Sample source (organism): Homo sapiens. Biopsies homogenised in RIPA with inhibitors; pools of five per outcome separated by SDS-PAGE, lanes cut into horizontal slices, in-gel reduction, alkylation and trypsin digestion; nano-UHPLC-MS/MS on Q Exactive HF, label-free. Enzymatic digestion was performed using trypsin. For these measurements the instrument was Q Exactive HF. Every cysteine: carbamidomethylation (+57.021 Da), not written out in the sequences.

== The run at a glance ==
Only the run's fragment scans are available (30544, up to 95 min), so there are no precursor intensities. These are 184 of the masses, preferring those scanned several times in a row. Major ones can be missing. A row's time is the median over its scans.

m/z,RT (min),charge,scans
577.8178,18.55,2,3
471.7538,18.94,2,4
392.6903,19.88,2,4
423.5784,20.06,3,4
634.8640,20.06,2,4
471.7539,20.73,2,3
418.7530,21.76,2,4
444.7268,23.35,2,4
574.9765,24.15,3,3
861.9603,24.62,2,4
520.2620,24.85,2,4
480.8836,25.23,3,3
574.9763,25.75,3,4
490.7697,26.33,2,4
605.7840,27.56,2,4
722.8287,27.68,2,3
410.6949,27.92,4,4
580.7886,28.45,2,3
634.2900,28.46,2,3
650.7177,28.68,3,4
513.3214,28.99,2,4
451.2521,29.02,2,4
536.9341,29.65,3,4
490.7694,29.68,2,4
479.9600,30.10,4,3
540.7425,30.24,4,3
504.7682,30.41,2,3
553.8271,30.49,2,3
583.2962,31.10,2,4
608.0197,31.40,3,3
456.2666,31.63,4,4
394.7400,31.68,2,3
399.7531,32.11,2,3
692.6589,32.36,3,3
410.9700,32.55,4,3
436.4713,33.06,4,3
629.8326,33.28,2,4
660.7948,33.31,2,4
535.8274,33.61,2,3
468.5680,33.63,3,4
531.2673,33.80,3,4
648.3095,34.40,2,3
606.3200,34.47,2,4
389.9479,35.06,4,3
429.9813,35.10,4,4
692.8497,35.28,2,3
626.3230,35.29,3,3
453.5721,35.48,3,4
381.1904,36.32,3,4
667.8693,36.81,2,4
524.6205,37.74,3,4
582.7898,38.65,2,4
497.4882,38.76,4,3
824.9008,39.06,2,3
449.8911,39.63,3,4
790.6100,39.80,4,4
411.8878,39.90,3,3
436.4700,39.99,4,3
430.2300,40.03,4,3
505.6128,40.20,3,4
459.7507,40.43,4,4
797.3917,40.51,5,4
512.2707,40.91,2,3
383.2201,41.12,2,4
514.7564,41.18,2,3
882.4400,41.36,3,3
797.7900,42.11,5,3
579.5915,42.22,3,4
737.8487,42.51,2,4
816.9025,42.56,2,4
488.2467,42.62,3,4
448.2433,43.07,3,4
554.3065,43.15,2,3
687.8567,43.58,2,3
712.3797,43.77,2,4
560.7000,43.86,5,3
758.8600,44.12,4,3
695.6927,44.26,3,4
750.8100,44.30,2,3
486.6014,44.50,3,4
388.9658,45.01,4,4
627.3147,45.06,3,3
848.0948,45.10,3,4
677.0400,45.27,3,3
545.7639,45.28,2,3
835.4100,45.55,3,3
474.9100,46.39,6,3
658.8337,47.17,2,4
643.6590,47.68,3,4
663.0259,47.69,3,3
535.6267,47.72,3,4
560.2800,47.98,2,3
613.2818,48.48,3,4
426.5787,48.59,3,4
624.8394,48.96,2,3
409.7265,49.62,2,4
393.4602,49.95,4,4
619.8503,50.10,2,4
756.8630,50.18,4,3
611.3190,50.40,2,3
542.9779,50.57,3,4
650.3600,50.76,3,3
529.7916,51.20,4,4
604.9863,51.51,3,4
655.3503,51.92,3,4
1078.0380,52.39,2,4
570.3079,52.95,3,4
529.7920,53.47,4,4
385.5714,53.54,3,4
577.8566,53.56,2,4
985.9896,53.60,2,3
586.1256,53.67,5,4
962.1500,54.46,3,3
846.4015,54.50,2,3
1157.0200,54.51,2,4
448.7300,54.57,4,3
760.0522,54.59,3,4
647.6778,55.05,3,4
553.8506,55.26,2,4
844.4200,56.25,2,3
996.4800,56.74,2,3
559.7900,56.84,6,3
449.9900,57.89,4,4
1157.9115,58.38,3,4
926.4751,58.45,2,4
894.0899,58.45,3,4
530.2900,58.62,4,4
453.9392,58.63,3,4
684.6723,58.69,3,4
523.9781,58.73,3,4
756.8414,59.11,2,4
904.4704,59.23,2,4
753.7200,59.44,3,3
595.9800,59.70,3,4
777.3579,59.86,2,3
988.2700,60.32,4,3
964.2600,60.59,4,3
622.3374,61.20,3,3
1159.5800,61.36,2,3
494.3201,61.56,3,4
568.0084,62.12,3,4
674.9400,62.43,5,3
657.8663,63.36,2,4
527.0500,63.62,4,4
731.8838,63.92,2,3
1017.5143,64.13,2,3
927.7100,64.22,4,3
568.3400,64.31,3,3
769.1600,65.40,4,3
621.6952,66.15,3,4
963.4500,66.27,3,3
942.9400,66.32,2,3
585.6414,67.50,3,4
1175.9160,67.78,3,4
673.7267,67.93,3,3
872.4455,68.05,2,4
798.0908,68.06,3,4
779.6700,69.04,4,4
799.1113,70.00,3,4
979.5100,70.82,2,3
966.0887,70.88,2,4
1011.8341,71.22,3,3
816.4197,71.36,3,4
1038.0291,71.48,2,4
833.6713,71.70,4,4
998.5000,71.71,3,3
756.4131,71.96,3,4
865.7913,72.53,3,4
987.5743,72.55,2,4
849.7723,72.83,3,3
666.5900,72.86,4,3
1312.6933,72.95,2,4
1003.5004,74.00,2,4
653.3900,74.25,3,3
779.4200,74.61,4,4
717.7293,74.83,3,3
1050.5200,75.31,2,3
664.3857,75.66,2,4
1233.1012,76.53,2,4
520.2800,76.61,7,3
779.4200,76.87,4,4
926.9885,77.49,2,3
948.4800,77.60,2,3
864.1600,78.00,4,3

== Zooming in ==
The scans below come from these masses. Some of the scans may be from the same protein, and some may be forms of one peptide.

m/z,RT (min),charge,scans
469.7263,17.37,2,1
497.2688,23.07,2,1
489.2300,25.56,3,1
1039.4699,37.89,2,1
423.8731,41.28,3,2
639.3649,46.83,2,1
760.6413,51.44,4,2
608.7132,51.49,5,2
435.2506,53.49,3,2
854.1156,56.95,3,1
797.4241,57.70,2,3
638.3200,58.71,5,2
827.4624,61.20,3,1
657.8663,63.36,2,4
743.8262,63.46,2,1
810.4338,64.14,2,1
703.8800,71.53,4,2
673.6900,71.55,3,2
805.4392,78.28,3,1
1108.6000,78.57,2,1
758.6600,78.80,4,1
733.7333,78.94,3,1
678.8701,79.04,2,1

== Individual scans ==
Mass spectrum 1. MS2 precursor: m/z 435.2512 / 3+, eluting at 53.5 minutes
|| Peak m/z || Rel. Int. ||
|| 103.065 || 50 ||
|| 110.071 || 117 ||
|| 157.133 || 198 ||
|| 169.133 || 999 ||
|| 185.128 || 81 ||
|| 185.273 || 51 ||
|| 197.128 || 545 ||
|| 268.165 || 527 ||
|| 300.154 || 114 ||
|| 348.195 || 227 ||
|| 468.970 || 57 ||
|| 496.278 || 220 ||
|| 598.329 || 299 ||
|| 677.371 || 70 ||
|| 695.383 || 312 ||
Sequence: [Delta:H(2)C(2)]-AVAIDLPGLGHSK, 40%
Interpreted peaks: 169.13 is a2 | 197.13 is b2 | 268.17 is b3 | 695.38 is y7 | 598.33 is y6 | 348.20 is y7^2+ | 496.28 is b5 | 157.13 is internal AI-CO | 110.07 is immonium H | 300.15 is internal AID | 185.13 is internal AI | 677.37 is y7-H2O

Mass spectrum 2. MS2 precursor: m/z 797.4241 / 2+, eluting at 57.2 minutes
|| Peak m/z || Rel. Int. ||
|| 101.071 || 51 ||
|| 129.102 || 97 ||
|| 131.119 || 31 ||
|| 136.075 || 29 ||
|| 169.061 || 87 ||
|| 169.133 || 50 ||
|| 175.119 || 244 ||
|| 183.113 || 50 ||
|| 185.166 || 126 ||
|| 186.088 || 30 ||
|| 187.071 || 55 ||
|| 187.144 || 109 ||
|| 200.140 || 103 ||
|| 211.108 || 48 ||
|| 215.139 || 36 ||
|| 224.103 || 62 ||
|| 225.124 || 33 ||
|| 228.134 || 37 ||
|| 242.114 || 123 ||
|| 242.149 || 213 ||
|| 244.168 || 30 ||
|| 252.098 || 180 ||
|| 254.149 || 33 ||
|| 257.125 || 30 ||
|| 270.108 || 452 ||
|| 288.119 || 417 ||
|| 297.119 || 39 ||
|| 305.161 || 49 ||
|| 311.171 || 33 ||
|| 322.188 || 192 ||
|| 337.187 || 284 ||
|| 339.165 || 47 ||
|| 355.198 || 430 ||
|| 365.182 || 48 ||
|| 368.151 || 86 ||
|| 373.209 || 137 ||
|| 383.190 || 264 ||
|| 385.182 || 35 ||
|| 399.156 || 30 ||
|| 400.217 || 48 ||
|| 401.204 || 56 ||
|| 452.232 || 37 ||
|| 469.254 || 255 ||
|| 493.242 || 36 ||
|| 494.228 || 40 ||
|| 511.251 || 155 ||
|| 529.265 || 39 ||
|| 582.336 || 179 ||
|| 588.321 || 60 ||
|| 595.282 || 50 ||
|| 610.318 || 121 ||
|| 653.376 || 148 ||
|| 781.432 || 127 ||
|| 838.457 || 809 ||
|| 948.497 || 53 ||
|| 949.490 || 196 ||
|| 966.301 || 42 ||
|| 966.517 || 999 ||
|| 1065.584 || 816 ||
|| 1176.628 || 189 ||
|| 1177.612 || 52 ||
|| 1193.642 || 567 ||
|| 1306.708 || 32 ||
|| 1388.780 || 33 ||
Sequence: EGTIQVQGQALFFR, 99%
Interpreted peaks: 966.52 is y8 | 1065.58 is y9 | 838.46 is y7 | 1193.64 is y10 | 270.11 is b3-H2O | 288.12 is b3 | 383.19 is b4-H2O | 469.25 is y3 | 175.12 is y1 | 242.15 is internal IQ | 949.49 is y8-NH3 | 322.19 is y2 | 1176.63 is y10-NH3 | 582.34 is y4 | 511.25 is b5-H2O | 653.38 is y5 | 373.21 is a4 | 781.43 is y6 | 610.32 is b6-H2O | 187.14 is internal TI-CO | 200.14 is internal QV-CO | 169.06 is b2-H2O | 401.20 is b4 | 187.07 is b2 | 101.07 is immonium Q | 305.16 is y2-NH3 | 400.22 is internal GTIQ | 529.27 is b5 | 228.13 is internal QV | 452.23 is y3-NH3 | 215.14 is internal TI | 385.18 is internal QGQA | 186.09 is internal QG | 257.13 is internal GQA

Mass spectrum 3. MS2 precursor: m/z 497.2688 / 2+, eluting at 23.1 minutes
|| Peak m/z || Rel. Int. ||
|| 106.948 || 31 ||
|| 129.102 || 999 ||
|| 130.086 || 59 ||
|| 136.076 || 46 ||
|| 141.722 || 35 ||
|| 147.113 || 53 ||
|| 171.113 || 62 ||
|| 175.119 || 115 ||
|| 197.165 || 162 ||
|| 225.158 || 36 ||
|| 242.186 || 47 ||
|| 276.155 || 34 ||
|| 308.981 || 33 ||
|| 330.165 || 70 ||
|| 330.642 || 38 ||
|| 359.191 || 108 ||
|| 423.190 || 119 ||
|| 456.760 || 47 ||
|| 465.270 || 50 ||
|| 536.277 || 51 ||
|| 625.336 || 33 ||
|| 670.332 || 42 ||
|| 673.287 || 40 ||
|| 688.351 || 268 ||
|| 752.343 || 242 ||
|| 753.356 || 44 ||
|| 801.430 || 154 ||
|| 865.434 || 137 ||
Sequence: KLSEIM[Oxidation]EK, 99%
Interpreted peaks: 129.10 is y1-H2O | 688.35 is y6-CH4SO | 752.34 is y6 | 801.43 is y7-CH4SO | 865.43 is y7 | 423.19 is y3 | 359.19 is y3-CH4SO | 330.17 is internal LSE | 130.09 is y1-NH3 | 147.11 is y1 | 536.28 is y4 | 465.27 is prec-CH4SO^2+ | 242.19 is b2 | 225.16 is b2-NH3 | 276.16 is y2

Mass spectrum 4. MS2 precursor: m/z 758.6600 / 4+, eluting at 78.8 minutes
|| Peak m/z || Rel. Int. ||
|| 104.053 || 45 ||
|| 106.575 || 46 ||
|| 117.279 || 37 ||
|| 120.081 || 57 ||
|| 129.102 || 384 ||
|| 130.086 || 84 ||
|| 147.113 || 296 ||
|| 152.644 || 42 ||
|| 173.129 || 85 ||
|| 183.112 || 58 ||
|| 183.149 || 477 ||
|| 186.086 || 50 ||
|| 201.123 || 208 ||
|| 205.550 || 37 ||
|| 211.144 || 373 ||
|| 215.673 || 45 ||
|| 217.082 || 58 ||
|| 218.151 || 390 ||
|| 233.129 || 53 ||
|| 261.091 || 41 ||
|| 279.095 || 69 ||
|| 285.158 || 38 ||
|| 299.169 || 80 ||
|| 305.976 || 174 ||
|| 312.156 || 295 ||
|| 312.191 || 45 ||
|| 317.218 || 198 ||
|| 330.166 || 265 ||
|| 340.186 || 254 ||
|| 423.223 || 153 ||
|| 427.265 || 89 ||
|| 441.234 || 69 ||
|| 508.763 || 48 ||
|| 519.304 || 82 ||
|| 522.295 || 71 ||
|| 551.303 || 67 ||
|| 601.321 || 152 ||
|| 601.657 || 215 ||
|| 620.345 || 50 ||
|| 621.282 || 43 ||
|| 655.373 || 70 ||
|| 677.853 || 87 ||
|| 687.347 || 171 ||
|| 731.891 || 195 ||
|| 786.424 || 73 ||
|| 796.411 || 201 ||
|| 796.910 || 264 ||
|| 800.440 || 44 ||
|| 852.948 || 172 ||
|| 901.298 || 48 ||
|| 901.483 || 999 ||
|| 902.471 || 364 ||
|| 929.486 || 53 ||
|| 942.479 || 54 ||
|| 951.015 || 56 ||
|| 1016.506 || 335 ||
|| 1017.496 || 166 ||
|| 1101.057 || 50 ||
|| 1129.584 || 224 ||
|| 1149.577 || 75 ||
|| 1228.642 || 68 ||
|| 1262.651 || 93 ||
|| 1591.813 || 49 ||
Sequence: LSEIMEKGQLVPLETVLDMLRDAMVAK isolated at M+2, 99%
Interpreted peaks: 901.48 is y16^2+ | 183.15 is internal PL-CO | 218.15 is y2 | 129.10 is y1-H2O | 211.14 is internal PL | 1016.51 is b9 | 147.11 is y1 | 312.16 is b3-H2O | 330.17 is b3 | 796.91 is y14^2+ iso1 | 340.19 is internal PLE | 1129.58 is b10 | 601.66 is y16^3+ iso1 | 201.12 is b2 | 796.41 is y14^2+ | 317.22 is y3 | 731.89 is y13^2+ | 852.95 is y15^2+ | 601.32 is y16^3+ | 1262.65 is y11 | 427.27 is internal KGQL | 173.13 is a2 | 130.09 is y1-NH3 | 519.30 is y5 | 299.17 is internal GQL | 1149.58 is y10 | 441.23 is internal PLET | 1228.64 is b11 | 217.08 is internal SE | 183.11 is b2-H2O | 951.02 is y17^2+ | 186.09 is internal GQ | 1591.81 is y14 | 508.76 is b9^2+ | 104.05 is immonium M | 261.09 is internal ME

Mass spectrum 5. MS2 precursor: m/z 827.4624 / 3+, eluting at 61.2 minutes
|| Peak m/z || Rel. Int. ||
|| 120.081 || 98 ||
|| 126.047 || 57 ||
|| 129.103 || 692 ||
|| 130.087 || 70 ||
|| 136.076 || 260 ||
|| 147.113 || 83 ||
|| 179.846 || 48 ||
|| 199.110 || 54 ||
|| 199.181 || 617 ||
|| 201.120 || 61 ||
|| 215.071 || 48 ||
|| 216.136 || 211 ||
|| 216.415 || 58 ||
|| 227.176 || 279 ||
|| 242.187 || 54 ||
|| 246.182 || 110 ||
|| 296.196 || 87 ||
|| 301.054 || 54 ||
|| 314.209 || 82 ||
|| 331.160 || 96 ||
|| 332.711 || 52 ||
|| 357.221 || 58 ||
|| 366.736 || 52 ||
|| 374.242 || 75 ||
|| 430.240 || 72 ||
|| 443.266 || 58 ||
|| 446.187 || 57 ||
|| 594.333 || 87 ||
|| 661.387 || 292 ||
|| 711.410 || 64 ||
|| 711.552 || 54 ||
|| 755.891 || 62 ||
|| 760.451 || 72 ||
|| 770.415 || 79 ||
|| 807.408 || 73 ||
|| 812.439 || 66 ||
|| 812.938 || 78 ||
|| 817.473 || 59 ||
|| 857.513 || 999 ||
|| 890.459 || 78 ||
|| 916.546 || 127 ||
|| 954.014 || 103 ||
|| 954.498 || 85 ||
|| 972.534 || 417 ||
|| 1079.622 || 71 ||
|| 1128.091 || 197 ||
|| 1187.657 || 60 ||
Sequence: LLSFLKDVYVDSKDPVSSLQVK, 99%
Interpreted peaks: 857.51 is y8 | 129.10 is y1-H2O | 199.18 is a2 | 972.53 is y9 | 661.39 is y6 | 227.18 is b2 | 136.08 is immonium Y | 216.14 is internal SK | 916.55 is b8 | 246.18 is y2 | 954.01 is b17^2+ | 120.08 is immonium F | 331.16 is internal DSK | 594.33 is y11^2+ | 296.20 is b3-H2O | 147.11 is y1 | 314.21 is b3 | 812.94 is b14^2+ iso1 | 374.24 is y3 | 760.45 is y7 | 1079.62 is b9 | 130.09 is y1-NH3 | 812.44 is b14^2+ | 1187.66 is y11 | 817.47 is b7 | 443.27 is b4-H2O | 446.19 is internal DSKD | 242.19 is internal LK

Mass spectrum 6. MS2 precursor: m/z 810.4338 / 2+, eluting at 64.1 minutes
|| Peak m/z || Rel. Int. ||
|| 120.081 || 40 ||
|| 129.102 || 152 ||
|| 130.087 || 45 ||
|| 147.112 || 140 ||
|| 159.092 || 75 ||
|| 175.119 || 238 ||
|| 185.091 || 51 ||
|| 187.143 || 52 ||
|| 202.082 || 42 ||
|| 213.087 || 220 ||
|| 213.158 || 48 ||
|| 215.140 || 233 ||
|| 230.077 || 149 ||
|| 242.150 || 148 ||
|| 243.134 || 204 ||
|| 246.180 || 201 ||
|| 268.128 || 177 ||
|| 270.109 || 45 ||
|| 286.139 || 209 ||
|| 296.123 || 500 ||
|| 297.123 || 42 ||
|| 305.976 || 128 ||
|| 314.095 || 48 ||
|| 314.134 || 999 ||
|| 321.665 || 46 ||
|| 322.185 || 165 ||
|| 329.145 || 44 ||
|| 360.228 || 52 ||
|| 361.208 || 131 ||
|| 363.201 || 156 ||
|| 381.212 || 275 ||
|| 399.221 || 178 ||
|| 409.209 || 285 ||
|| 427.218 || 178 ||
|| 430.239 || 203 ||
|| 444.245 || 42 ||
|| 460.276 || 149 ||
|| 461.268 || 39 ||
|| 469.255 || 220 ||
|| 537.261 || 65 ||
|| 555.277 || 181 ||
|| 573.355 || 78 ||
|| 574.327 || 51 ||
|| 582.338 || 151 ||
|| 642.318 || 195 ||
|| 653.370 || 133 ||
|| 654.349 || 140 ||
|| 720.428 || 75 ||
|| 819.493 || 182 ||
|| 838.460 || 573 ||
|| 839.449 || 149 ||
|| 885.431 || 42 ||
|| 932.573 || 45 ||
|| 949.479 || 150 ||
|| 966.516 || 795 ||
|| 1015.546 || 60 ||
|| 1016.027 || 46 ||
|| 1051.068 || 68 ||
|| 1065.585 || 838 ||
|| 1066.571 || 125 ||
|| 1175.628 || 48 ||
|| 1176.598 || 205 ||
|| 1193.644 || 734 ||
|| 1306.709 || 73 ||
Against scan 2, the neutral mass is about 26.02 Da heavier. The peaks in common include scan 2's y2, y3, y4, y5, y7, y8, y9 and y10. Shifted by that mass: that scan's b2 to 213.09, b3 to 314.13, b4 to 427.22, b5 to 555.28.
Sequence: [Delta:H(2)C(2)]-EGTIQVQGQALFFR, 90%
Interpreted peaks: 314.13 is b3 | 1065.59 is y9 | 966.52 is y8 | 1193.64 is y10 | 838.46 is y7 | 296.12 is b3-H2O | 409.21 is b4-H2O | 175.12 is y1 | 215.14 is internal TI | 469.26 is y3 | 213.09 is b2 | 286.14 is a3 | 555.28 is b5 | 399.22 is a4 | 427.22 is b4 | 322.19 is y2 | 582.34 is y4 | 949.48 is b9-H2O | 242.15 is internal IQ | 654.35 is b6 | 653.37 is y5 | 1306.71 is y11 | 537.26 is b5-H2O | 187.14 is internal TI-CO | 185.09 is a2 | 120.08 is immonium F

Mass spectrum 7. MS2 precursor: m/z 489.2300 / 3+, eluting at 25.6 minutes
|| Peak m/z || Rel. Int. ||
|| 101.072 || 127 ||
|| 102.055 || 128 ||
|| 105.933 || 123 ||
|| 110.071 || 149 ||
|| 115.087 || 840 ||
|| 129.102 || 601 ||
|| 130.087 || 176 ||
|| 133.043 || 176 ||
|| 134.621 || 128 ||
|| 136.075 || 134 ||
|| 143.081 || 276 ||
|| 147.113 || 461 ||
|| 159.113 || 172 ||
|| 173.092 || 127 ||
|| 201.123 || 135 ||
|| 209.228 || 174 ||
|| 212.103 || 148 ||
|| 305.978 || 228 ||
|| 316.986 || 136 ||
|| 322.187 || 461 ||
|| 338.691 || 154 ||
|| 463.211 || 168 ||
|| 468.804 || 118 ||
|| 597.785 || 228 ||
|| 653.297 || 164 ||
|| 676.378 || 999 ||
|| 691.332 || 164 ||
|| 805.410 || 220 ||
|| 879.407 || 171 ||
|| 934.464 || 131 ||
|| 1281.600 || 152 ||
Sequence: AAETCQEPKEFR, 90%
Interpreted peaks: 676.38 is y5 | 115.09 is a2 | 322.19 is y2 | 143.08 is b2 | 597.79 is y9^2+ | 805.41 is y6 | 133.04 is immonium C(cam) | 653.30 is y10-H2O^2+ | 338.69 is y5^2+ | 102.06 is immonium E | 101.07 is immonium Q

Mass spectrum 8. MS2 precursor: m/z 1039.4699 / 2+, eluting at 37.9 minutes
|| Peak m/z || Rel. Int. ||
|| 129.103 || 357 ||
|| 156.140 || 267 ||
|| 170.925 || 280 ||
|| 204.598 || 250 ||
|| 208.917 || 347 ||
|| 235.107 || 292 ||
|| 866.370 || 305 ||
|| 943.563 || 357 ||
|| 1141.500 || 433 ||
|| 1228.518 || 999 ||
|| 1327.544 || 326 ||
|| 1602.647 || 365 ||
Sequence: AYIKDCVSPSEYTAACSR, 60%
Interpreted peaks: 1228.52 is y11 | 1141.50 is y10 | 1602.65 is y14 | 235.11 is b2

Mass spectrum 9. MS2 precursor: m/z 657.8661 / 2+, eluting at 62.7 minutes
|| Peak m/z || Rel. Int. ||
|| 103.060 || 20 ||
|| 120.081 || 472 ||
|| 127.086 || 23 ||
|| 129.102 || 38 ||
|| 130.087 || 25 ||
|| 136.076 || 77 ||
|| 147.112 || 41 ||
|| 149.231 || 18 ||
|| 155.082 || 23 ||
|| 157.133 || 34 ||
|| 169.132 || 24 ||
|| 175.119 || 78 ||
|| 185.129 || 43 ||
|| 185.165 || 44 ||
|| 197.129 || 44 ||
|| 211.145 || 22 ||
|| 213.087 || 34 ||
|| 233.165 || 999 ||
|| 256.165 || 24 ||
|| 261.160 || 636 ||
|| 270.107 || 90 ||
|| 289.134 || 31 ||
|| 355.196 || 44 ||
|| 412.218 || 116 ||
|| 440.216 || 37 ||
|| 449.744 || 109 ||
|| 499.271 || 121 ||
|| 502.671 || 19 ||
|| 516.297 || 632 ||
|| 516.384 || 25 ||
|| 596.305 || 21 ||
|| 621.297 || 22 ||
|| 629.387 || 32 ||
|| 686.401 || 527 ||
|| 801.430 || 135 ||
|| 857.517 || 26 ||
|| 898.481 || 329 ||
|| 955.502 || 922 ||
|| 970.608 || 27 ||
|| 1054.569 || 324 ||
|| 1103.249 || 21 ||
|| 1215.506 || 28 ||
Sequence: FLVGPDGIPIMR, 99%
Interpreted peaks: 233.17 is a2 | 955.50 is y9 | 261.16 is b2 | 516.30 is y4 | 686.40 is y6 | 120.08 is immonium F | 898.48 is y8 | 1054.57 is y10 | 801.43 is y7 | 499.27 is y4-NH3 | 449.74 is y8^2+ | 270.11 is internal GPD | 175.12 is y1 | 213.09 is internal PD | 289.13 is y2-NH3 | 155.08 is internal GP | 127.09 is internal GP-CO | 211.15 is internal IP

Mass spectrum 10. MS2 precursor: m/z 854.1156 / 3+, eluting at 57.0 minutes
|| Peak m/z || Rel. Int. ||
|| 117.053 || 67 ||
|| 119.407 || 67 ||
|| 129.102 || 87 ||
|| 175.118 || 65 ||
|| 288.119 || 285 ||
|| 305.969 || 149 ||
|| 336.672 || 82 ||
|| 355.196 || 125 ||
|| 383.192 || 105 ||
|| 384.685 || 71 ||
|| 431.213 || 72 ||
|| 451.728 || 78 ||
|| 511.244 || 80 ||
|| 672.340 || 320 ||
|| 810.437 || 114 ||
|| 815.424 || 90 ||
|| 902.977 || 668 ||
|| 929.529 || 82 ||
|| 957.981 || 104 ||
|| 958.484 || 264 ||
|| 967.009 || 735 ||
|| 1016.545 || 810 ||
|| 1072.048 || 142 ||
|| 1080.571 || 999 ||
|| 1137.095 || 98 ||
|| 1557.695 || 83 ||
Sequence: EGTIQVQGQALFFREALPGSGQAR, 90%
Interpreted peaks: 1080.57 is y20^2+ | 1016.55 is y19^2+ | 967.01 is y18^2+ | 902.98 is y17^2+ | 672.34 is y7 | 288.12 is b3 | 958.48 is y18-NH3^2+ | 1072.05 is y20-NH3^2+ | 355.20 is internal LPGS | 810.44 is y15^2+ | 383.19 is b4-H2O | 1137.10 is y21^2+ | 336.67 is y7^2+ | 511.24 is b5-H2O | 175.12 is y1

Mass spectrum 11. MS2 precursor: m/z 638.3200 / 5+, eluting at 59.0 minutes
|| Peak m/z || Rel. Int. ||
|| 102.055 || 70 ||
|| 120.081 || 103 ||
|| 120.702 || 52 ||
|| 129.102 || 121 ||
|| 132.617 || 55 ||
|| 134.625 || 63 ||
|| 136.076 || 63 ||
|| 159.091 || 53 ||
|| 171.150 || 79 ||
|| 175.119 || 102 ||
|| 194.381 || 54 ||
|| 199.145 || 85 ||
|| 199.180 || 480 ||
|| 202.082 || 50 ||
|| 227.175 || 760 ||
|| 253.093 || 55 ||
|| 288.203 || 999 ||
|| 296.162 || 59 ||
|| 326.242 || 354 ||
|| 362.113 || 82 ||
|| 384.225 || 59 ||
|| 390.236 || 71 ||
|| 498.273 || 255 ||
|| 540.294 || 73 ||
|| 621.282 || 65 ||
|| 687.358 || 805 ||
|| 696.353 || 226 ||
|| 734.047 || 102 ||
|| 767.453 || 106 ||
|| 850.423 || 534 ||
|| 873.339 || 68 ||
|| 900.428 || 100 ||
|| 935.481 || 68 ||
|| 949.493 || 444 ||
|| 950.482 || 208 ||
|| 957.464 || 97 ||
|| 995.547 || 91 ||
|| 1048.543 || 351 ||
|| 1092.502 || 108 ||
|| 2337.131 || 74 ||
Sequence: NSCPPTSELLGTSDRLFWEPMKVHDIR isolated at M+2, 90%
Interpreted peaks: 288.20 is y2 | 498.27 is y8^2+ | 696.35 is y17^3+ | 767.45 is y6 | 120.08 is immonium F | 175.12 is y1 | 734.05 is y18^3+ | 995.55 is y8 | 362.11 is b3 | 540.29 is y4 | 102.06 is immonium E | 873.34 is b8 | 296.16 is internal PPT | 384.23 is y6^2+ | 159.09 is immonium W | 202.08 is b2

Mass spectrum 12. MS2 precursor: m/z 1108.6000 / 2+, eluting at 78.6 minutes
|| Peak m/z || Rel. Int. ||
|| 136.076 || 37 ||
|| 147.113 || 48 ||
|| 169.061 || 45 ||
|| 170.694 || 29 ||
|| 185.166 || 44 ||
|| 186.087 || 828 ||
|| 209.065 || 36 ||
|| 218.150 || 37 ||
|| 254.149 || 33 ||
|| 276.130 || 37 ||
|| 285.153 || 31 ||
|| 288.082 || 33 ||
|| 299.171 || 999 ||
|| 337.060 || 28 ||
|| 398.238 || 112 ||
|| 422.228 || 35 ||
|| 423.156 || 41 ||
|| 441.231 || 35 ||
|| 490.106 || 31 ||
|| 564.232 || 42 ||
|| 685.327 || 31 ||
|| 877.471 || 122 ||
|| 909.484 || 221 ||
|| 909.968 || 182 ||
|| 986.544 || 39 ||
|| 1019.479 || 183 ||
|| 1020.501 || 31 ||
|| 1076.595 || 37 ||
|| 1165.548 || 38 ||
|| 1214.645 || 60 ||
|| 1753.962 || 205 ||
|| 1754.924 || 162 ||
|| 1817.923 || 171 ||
Sequence: GQLVPLETVLDM[Oxidation]LRDAMVAK isolated at M+1, 55% / GQLVPLETVLDMLRDAM[Oxidation]VAK isolated at M+1, 30%
Interpreted peaks for the first candidate: 299.17 is b3 | 186.09 is b2 | 909.48 is y16^2+ | 1817.92 is y16 | 398.24 is b4 | 147.11 is y1 | 169.06 is b2-NH3 | 986.54 is y9-CH4SO | 1165.55 is y10 | 218.15 is y2 | 441.23 is internal PLET

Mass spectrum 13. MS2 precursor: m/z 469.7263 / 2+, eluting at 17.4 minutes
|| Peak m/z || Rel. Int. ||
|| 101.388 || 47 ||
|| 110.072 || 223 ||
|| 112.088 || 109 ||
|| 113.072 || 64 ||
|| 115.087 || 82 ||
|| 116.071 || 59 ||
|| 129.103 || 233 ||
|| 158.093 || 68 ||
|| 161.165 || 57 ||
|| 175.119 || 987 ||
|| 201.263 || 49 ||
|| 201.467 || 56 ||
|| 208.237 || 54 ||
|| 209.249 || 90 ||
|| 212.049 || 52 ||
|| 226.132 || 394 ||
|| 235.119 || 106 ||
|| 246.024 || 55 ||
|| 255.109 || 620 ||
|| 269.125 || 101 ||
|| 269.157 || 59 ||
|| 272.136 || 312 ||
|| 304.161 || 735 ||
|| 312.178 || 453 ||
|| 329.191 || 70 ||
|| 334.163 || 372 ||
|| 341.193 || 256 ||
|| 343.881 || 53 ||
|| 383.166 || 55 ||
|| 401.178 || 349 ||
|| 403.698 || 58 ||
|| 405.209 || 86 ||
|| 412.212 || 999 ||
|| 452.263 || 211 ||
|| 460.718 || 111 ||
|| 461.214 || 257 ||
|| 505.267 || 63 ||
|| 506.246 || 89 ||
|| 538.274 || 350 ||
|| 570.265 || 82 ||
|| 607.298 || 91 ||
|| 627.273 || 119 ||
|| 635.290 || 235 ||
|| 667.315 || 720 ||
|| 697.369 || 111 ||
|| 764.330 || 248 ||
Sequence: DRPHEER, 99%
Interpreted peaks: 412.21 is y6^2+ | 175.12 is y1 | 304.16 is y2 | 667.32 is y5 | 255.11 is b2-NH3 | 334.16 is y5^2+ | 272.14 is b2 | 461.21 is prec-NH3^2+ | 341.19 is a3 | 764.33 is b6 | 635.29 is b5 | 110.07 is immonium H | 460.72 is prec-H2O^2+ | 112.09 is immonium R-NH3 | 235.12 is internal PH | 607.30 is a5 | 506.25 is b4 | 570.27 is y4 | 158.09 is y1-NH3 | 403.70 is y6-NH3^2+

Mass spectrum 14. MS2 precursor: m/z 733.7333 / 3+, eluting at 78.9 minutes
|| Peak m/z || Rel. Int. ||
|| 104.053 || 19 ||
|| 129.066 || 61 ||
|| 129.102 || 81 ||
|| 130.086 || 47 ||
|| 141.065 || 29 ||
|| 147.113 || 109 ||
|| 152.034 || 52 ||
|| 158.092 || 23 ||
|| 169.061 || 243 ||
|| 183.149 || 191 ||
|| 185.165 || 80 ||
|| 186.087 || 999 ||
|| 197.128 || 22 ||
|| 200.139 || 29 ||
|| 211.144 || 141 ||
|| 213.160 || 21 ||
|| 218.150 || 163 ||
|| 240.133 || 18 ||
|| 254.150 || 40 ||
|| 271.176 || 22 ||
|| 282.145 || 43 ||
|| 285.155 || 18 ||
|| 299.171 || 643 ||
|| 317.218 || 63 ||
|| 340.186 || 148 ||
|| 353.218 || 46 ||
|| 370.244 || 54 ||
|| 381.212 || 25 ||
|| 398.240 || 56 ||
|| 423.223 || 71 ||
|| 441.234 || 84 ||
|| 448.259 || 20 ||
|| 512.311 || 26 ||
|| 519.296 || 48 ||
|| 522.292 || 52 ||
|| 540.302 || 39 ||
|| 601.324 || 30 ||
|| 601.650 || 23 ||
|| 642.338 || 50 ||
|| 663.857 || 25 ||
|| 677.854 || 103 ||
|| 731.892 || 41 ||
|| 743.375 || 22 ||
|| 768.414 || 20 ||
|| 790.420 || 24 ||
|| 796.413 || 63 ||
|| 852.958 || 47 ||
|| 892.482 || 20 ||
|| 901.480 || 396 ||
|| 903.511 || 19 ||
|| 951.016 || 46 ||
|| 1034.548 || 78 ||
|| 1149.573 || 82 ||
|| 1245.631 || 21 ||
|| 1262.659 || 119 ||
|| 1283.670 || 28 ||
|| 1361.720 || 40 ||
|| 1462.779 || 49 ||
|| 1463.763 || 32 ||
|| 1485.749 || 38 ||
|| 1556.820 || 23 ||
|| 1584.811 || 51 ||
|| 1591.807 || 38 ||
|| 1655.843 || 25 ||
Sequence: GQLVPLETVLDMLRDAMVAK, 99%
Interpreted peaks: 186.09 is b2 | 299.17 is b3 | 901.48 is y16^2+ | 169.06 is b2-NH3 | 183.15 is internal PL-CO | 218.15 is y2 | 340.19 is internal PLE | 211.14 is internal PL | 1262.66 is y11 | 147.11 is y1 | 441.23 is internal PLET | 1149.57 is y10 | 129.10 is y1-H2O | 185.17 is internal LV-CO | 1034.55 is y9 | 317.22 is y3 | 796.41 is y14^2+ | 398.24 is b4 | 370.24 is a4 | 1462.78 is y13 | 519.30 is y5 | 852.96 is y15^2+ | 130.09 is y1-NH3 | 951.02 is y17^2+ | 282.15 is b3-NH3 | 731.89 is y13^2+ | 1361.72 is y12 | 540.30 is internal PLETV | 1591.81 is y14 | 200.14 is y2-H2O | 381.21 is b4-NH3 | 790.42 is y7 | 158.09 is a2 | 271.18 is a3 | 197.13 is internal VP | 1245.63 is y11-NH3 | 213.16 is internal LV | 448.26 is y4 | 892.48 is y16-H2O^2+ | 903.51 is y8 | 104.05 is immonium M

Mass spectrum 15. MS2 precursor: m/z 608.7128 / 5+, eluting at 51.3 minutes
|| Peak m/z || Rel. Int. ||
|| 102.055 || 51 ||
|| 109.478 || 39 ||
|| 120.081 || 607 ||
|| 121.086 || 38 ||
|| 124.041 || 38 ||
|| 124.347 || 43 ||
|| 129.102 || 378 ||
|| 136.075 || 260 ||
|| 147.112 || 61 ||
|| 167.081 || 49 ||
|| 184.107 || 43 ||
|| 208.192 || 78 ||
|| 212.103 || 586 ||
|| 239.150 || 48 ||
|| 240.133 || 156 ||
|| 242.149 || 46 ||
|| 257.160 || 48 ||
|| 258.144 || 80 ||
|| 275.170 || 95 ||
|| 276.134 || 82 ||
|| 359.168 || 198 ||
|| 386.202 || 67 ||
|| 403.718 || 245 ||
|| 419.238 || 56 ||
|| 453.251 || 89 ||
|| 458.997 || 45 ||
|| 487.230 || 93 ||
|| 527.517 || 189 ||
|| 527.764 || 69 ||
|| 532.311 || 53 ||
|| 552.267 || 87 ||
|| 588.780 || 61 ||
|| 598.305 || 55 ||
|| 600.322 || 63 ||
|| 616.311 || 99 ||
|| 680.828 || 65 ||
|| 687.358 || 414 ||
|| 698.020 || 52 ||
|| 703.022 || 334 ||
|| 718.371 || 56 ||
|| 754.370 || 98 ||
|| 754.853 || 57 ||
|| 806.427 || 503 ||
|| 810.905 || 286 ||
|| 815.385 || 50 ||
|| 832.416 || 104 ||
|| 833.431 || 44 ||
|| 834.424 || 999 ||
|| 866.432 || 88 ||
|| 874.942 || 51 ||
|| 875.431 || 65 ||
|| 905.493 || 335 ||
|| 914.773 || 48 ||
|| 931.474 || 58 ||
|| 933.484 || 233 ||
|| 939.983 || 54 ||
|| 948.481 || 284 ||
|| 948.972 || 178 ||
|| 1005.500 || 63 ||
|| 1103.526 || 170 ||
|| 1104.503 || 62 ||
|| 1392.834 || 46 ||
Sequence: YVRPGGGFVPNFQLFEKGDVNGEKEQK, 99%
Interpreted peaks: 834.42 is b8 | 120.08 is immonium F | 212.10 is internal PN | 806.43 is a8 | 687.36 is b7 | 129.10 is y1-H2O | 905.49 is a9 | 703.02 is y18^3+ | 810.91 is y14^2+ | 948.48 is y16^2+ | 136.08 is immonium Y | 933.48 is b9 | 359.17 is internal PNF | 1103.53 is y10 | 240.13 is y6^3+ | 832.42 is y7 | 616.31 is y11^2+ | 754.37 is y13^2+ | 275.17 is y2 | 487.23 is internal PNFQ | 866.43 is y15-NH3^2+ | 552.27 is y10^2+ | 276.13 is internal FQ | 258.14 is y2-NH3 | 386.20 is y3-H2O | 680.83 is y12^2+ | 1005.50 is y17^2+ | 147.11 is y1 | 931.47 is y8 | 419.24 is b3 | 718.37 is y6 | 532.31 is y4 | 102.06 is immonium E | 874.94 is y15^2+ | 815.39 is y7-NH3 | 257.16 is y2-H2O | 242.15 is internal QL | 184.11 is internal PN-CO | 121.09 is immonium F iso1

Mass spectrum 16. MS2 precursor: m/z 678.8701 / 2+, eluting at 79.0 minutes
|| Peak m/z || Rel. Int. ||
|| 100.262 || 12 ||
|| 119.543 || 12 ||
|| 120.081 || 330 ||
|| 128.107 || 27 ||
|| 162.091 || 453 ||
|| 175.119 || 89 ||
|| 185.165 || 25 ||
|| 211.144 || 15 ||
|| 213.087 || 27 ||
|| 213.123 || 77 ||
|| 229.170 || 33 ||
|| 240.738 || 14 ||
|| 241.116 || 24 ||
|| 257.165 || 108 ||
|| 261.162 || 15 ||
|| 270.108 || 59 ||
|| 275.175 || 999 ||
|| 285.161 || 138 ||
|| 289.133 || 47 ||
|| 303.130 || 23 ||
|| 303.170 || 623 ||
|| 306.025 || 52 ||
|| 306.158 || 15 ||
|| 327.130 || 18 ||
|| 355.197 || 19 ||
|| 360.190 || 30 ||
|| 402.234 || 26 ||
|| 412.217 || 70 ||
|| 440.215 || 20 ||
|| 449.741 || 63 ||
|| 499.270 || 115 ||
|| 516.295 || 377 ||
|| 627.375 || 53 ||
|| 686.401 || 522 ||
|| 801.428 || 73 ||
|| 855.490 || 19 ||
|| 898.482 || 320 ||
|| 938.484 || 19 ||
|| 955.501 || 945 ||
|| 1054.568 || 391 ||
Compared with scan 9, this peptide measures about 42.01 Da heavier. Shared peaks include that scan's y1, y4, y6, y7, y8, y8^2+, y9 and y10. Moved by the same mass: that scan's b2 to 303.17.
Sequence: [Acetyl]-FLVGPDGIPIMR, 75%
Interpreted peaks: 275.18 is a2 | 955.50 is y9 | 303.17 is b2 | 686.40 is y6 | 162.09 is a1 | 1054.57 is y10 | 516.30 is y4 | 120.08 is immonium F | 898.48 is y8 | 285.16 is b2-H2O | 499.27 is y4-NH3 | 175.12 is y1 | 801.43 is y7 | 449.74 is y8^2+ | 270.11 is internal GPD | 289.13 is y2-NH3 | 213.09 is internal PD | 402.23 is b3 | 327.13 is internal GPDG | 211.14 is internal IP | 306.16 is y2

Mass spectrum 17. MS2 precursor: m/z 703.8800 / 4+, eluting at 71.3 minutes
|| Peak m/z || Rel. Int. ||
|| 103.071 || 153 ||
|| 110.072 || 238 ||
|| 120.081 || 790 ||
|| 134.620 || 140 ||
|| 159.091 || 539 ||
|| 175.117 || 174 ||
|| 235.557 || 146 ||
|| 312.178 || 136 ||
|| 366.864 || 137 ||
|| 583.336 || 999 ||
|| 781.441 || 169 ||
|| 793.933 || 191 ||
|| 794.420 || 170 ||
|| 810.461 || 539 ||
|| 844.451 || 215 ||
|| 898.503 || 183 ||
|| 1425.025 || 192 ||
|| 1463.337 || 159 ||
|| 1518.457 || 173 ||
Sequence: FSVLLLHGIRFSSETWQNLGTLHR isolated at M+1, 70% / FSVLLLHGIRFSSETWQ[Deamidated]NLGTLHR, 15%
Interpreted peaks for the first candidate: 583.34 is y5 | 120.08 is immonium F | 810.46 is y7 | 159.09 is immonium W | 110.07 is immonium H | 844.45 is b15^2+ | 793.93 is b14^2+ | 175.12 is y1 | 312.18 is y2

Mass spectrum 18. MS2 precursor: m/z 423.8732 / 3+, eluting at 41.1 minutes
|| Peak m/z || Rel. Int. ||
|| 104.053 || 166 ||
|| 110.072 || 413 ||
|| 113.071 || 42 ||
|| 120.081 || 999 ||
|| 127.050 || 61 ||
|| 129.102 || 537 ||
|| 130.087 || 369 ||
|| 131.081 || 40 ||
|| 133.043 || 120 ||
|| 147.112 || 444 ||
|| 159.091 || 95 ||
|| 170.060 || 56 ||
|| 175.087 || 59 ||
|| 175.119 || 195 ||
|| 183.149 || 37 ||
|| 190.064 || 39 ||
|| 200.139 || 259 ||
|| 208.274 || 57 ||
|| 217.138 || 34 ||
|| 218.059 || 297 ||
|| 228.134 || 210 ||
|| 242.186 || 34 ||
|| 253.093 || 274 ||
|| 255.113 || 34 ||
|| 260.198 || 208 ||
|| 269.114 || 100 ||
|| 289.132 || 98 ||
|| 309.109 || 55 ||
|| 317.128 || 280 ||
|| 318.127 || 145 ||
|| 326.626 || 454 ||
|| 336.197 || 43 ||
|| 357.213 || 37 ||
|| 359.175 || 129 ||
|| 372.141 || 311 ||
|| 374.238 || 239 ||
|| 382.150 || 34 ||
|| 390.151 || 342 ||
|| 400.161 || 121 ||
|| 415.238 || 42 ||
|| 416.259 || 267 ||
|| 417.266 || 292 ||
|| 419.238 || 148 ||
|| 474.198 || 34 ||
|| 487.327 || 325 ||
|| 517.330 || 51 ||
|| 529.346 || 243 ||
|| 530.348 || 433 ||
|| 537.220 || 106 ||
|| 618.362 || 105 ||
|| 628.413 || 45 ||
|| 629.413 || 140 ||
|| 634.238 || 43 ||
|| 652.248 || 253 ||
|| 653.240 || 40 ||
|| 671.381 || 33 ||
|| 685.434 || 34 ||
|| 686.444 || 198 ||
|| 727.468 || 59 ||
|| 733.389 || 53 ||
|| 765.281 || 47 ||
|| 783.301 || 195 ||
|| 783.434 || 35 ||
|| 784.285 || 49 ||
Sequence: DHHFDMINIK, 99%
Interpreted peaks: 120.08 is immonium F | 129.10 is y1-H2O | 326.63 is b5^2+ | 147.11 is y1 | 110.07 is immonium H | 130.09 is y1-NH3 | 390.15 is b3 | 487.33 is y4 | 372.14 is b3-H2O | 253.09 is b2 | 200.14 is internal IN-CO | 652.25 is b5 | 374.24 is y3 | 228.13 is internal IN | 260.20 is y2 | 104.05 is immonium M | 359.18 is internal MIN | 400.16 is internal HFD | 537.22 is b4 | 618.36 is y5 | 269.11 is b4^2+ | 127.05 is b2^2+ | 733.39 is y6 | 765.28 is b6-H2O | 634.24 is b5-H2O | 357.21 is y3-NH3 | 474.20 is internal DMIN | 242.19 is y2-H2O

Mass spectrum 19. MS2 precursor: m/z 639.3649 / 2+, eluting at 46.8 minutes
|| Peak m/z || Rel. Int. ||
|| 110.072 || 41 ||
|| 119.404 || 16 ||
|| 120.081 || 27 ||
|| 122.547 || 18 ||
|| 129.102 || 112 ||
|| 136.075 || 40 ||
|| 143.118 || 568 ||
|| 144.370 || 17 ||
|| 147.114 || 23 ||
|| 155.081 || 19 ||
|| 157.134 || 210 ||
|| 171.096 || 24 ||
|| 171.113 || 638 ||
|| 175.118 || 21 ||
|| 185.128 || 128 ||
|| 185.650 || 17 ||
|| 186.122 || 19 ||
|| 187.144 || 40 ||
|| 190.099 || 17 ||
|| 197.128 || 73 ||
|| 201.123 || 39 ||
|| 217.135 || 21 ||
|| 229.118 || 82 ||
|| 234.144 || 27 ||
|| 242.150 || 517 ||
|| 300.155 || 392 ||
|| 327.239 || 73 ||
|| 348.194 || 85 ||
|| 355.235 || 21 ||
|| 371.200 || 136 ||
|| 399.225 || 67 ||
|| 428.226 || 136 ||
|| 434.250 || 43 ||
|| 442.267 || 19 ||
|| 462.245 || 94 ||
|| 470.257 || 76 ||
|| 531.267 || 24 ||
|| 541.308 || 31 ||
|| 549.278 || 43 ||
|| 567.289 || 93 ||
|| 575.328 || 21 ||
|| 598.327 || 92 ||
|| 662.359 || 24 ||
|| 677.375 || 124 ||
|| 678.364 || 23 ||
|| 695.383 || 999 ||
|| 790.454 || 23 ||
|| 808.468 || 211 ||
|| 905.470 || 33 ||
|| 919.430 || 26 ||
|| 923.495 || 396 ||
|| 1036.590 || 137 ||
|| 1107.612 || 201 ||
Sequence: AVAIDLPGLGHSK, 99%
Interpreted peaks: 695.38 is y7 | 171.11 is b2 | 143.12 is a2 | 242.15 is b3 | 923.50 is y9 | 300.16 is internal AID | 808.47 is y8 | 157.13 is internal AI-CO | 1107.61 is y11 | 1036.59 is y10 | 428.23 is y4 | 371.20 is y3 | 185.13 is internal AI | 677.38 is y7-H2O | 129.10 is y1-H2O | 462.25 is y9^2+ | 598.33 is y6 | 348.19 is y7^2+ | 229.12 is internal ID | 470.26 is b5 | 327.24 is a4 | 399.23 is internal VAID | 549.28 is internal PGLGHS | 110.07 is immonium H | 201.12 is internal ID-CO | 905.47 is y9-H2O | 541.31 is y5 | 234.14 is y2 | 147.11 is y1 | 790.45 is y8-H2O | 678.36 is y7-NH3 | 355.24 is b4 | 155.08 is internal PG | 442.27 is a5

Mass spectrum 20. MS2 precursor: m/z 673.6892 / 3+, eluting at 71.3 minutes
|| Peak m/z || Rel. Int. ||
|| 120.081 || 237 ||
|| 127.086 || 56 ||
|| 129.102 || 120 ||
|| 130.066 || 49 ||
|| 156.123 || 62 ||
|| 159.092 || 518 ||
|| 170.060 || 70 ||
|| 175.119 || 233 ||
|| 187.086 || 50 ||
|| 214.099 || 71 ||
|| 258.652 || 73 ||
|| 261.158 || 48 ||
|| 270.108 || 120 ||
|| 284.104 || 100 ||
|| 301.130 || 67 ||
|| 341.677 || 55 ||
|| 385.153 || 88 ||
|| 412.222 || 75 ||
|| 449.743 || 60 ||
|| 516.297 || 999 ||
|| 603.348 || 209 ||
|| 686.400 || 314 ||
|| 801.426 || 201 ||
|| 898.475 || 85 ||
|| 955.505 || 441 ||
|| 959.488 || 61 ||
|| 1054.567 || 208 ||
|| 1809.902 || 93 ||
Compared with scan 9, this peptide measures about 704.33 Da heavier. The peaks in common include that scan's y1, y4, y6, y7, y8, y8^2+, y9 and y10.
Sequence: WNFEKFLVGPDGIPIMR, 99%
Interpreted peaks: 516.30 is y4 | 159.09 is immonium W | 955.51 is y9 | 686.40 is y6 | 120.08 is immonium F | 175.12 is y1 | 1054.57 is y10 | 801.43 is y7 | 270.11 is internal GPD | 284.10 is b2-NH3 | 898.48 is y8 | 258.65 is y4^2+ | 301.13 is b2 | 449.74 is y8^2+ | 261.16 is internal FL

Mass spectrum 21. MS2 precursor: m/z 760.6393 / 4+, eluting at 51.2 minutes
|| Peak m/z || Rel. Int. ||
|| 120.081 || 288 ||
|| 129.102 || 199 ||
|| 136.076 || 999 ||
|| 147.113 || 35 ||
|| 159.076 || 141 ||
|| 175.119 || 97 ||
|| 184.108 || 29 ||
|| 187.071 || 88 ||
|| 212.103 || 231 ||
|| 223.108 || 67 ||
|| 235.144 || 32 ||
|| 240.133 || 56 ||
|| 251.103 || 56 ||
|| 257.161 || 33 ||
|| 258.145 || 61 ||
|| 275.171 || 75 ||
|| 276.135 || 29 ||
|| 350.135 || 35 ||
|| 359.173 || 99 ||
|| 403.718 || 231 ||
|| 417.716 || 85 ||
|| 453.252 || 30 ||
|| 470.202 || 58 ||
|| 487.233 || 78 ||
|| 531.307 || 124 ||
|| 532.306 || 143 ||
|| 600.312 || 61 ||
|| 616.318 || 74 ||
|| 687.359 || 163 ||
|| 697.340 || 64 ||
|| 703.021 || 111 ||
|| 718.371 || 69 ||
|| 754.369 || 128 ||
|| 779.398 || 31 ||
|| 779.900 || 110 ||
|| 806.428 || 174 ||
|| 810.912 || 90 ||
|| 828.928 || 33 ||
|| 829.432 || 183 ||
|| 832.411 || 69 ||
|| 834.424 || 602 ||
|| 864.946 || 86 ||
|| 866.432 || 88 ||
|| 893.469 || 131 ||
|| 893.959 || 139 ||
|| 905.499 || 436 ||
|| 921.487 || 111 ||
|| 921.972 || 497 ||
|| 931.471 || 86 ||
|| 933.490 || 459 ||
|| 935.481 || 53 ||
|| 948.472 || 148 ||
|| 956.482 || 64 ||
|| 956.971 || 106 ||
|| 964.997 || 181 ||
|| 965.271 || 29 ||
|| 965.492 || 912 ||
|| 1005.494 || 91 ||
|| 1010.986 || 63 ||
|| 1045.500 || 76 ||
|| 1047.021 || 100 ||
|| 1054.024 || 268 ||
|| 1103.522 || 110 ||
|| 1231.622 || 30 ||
Same neutral mass as scan 15, at another charge and at about the same time. Recurring here: scan 15's y8, y10, y11^2+, y13^2+, y14^2+, y16^2+, y17^2+ and y18^3+.
Sequence: YVRPGGGFVPNFQLFEKGDVNGEKEQK, 99%
Interpreted peaks: 136.08 is immonium Y | 834.42 is b8 | 933.49 is b9 | 905.50 is a9 | 120.08 is immonium F | 1054.02 is y18^2+ | 212.10 is internal PN | 129.10 is y1-H2O | 806.43 is a8 | 687.36 is b7 | 948.47 is y16^2+ | 532.31 is y4 | 159.08 is internal GE-CO | 754.37 is y13^2+ | 703.02 is y18^3+ | 1103.52 is y10 | 359.17 is internal PNF | 1005.49 is y17^2+ | 810.91 is y14^2+ | 866.43 is y15-NH3^2+ | 187.07 is internal GE | 931.47 is y8 | 417.72 is b8^2+ | 1045.50 is y18-NH3^2+ | 275.17 is y2 | 616.32 is y11^2+ | 832.41 is y7 | 718.37 is y6 | 258.15 is y2-NH3 | 600.31 is internal PNFQL | 240.13 is y6^3+ | 147.11 is y1 | 257.16 is y2-H2O | 235.14 is a2 | 1231.62 is y11 | 276.14 is internal FQ | 184.11 is internal PN-CO

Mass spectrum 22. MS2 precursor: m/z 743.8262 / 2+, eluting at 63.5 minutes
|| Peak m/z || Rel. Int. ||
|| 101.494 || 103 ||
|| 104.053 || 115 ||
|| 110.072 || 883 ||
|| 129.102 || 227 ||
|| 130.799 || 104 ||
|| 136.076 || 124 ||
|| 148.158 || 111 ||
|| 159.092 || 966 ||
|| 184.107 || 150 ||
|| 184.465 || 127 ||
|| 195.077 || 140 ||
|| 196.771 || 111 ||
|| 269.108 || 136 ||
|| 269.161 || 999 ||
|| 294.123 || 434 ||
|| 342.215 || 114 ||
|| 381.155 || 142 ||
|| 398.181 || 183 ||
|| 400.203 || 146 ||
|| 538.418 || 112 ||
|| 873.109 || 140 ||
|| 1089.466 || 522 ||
Sequence: not identified

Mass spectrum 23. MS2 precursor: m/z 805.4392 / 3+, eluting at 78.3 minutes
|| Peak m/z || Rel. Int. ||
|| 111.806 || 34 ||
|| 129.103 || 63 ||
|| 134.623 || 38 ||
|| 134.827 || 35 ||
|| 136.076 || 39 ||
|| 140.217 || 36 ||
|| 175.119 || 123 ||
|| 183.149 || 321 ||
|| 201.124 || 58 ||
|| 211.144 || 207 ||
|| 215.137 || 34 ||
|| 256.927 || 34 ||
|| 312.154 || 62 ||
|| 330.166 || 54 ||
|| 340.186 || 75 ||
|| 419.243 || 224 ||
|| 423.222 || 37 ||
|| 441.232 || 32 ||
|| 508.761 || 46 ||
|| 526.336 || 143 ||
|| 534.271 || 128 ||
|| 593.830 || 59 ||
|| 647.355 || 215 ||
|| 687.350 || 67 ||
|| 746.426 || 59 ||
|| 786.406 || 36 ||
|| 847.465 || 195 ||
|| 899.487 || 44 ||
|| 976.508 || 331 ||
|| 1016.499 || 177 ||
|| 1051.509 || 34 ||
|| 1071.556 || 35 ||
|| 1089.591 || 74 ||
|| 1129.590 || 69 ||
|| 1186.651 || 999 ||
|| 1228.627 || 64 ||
Sequence: LSEIMEKGQLVPLETVLDMLR, 99%
Interpreted peaks: 1186.65 is y10 | 976.51 is y8 | 183.15 is internal PL-CO | 419.24 is y3 | 647.36 is y5 | 211.14 is internal PL | 847.47 is y7 | 1016.50 is b9 | 534.27 is y4 | 175.12 is y1 | 340.19 is internal PLE | 1089.59 is y9 | 1129.59 is b10 | 312.15 is b3-H2O | 593.83 is y10^2+ | 746.43 is y6 | 201.12 is b2 | 330.17 is b3 | 508.76 is b9^2+ | 441.23 is internal PLET

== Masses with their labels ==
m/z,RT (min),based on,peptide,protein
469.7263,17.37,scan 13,DRPHEER,CBFB
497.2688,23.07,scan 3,KLSEIM[Oxidation]EK,AK1
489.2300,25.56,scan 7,AAETCQEPKEFR,NDUFAF4
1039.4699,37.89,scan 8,AYIKDCVSPSEYTAACSR (uncertain),"VPS28, if the peptide is right"
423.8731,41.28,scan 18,DHHFDMINIK,NDUFAF4
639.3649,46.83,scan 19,AVAIDLPGLGHSK,ABHD14B
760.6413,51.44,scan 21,YVRPGGGFVPNFQLFEKGDVNGEKEQK,GPX3
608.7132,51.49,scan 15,YVRPGGGFVPNFQLFEKGDVNGEKEQK,GPX3
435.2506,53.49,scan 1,[Delta:H(2)C(2)]-AVAIDLPGLGHSK (only a guess),"ABHD14B, if the peptide is right"
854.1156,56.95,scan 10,EGTIQVQGQALFFREALPGSGQAR,ABHD14B
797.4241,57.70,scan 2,EGTIQVQGQALFFR,ABHD14B
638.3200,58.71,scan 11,NSCPPTSELLGTSDRLFWEPMKVHDIR isolated at M+2,GPX3
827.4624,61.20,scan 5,LLSFLKDVYVDSKDPVSSLQVK,NDUFAF4
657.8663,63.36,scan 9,FLVGPDGIPIMR,GPX3
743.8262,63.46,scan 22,not assigned,-
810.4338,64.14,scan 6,[Delta:H(2)C(2)]-EGTIQVQGQALFFR,ABHD14B
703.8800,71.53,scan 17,FSVLLLHGIRFSSETWQNLGTLHR isolated at M+1 (uncertain),ABHD14B
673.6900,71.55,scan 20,WNFEKFLVGPDGIPIMR,GPX3
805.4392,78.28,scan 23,LSEIMEKGQLVPLETVLDMLR,AK1
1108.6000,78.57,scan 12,GQLVPLETVLDM[Oxidation]LRDAMVAK isolated at M+1 (site uncertain),AK1
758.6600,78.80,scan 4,LSEIMEKGQLVPLETVLDMLRDAMVAK isolated at M+2,AK1
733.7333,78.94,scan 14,GQLVPLETVLDMLRDAMVAK,AK1
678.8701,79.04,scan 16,[Acetyl]-FLVGPDGIPIMR (uncertain),"GPX3, if the peptide is right"

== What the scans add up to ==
- Scans 2, 6, 10, 17 and 19: 4 peptides of Putative protein-lysine deacylase ABHD14B (ABHD14B, Q96IU4). These scans cover residues 9-56 and 64-76 of its 210 residues. Scan 1 may belong here too.
- Scans 3, 4, 12, 14 and 23: 4 peptides of Adenylate kinase isoenzyme 1 (AK1, P00568). These scans cover residues 56-83 of its 194 residues.
- Scans 5, 7 and 18: 3 peptides of NADH dehydrogenase [ubiquinone] 1 alpha subcomplex assembly factor 4 (NDUFAF4, Q9P032). These scans cover residues 61-94 and 98-107 of its 175 residues.
- Scans 9, 11, 15, 20 and 21: 4 peptides of Glutathione peroxidase 3 (GPX3, P22352). These scans cover residues 121-147 and 154-197 of its 226 residues. Scan 16 may belong here too.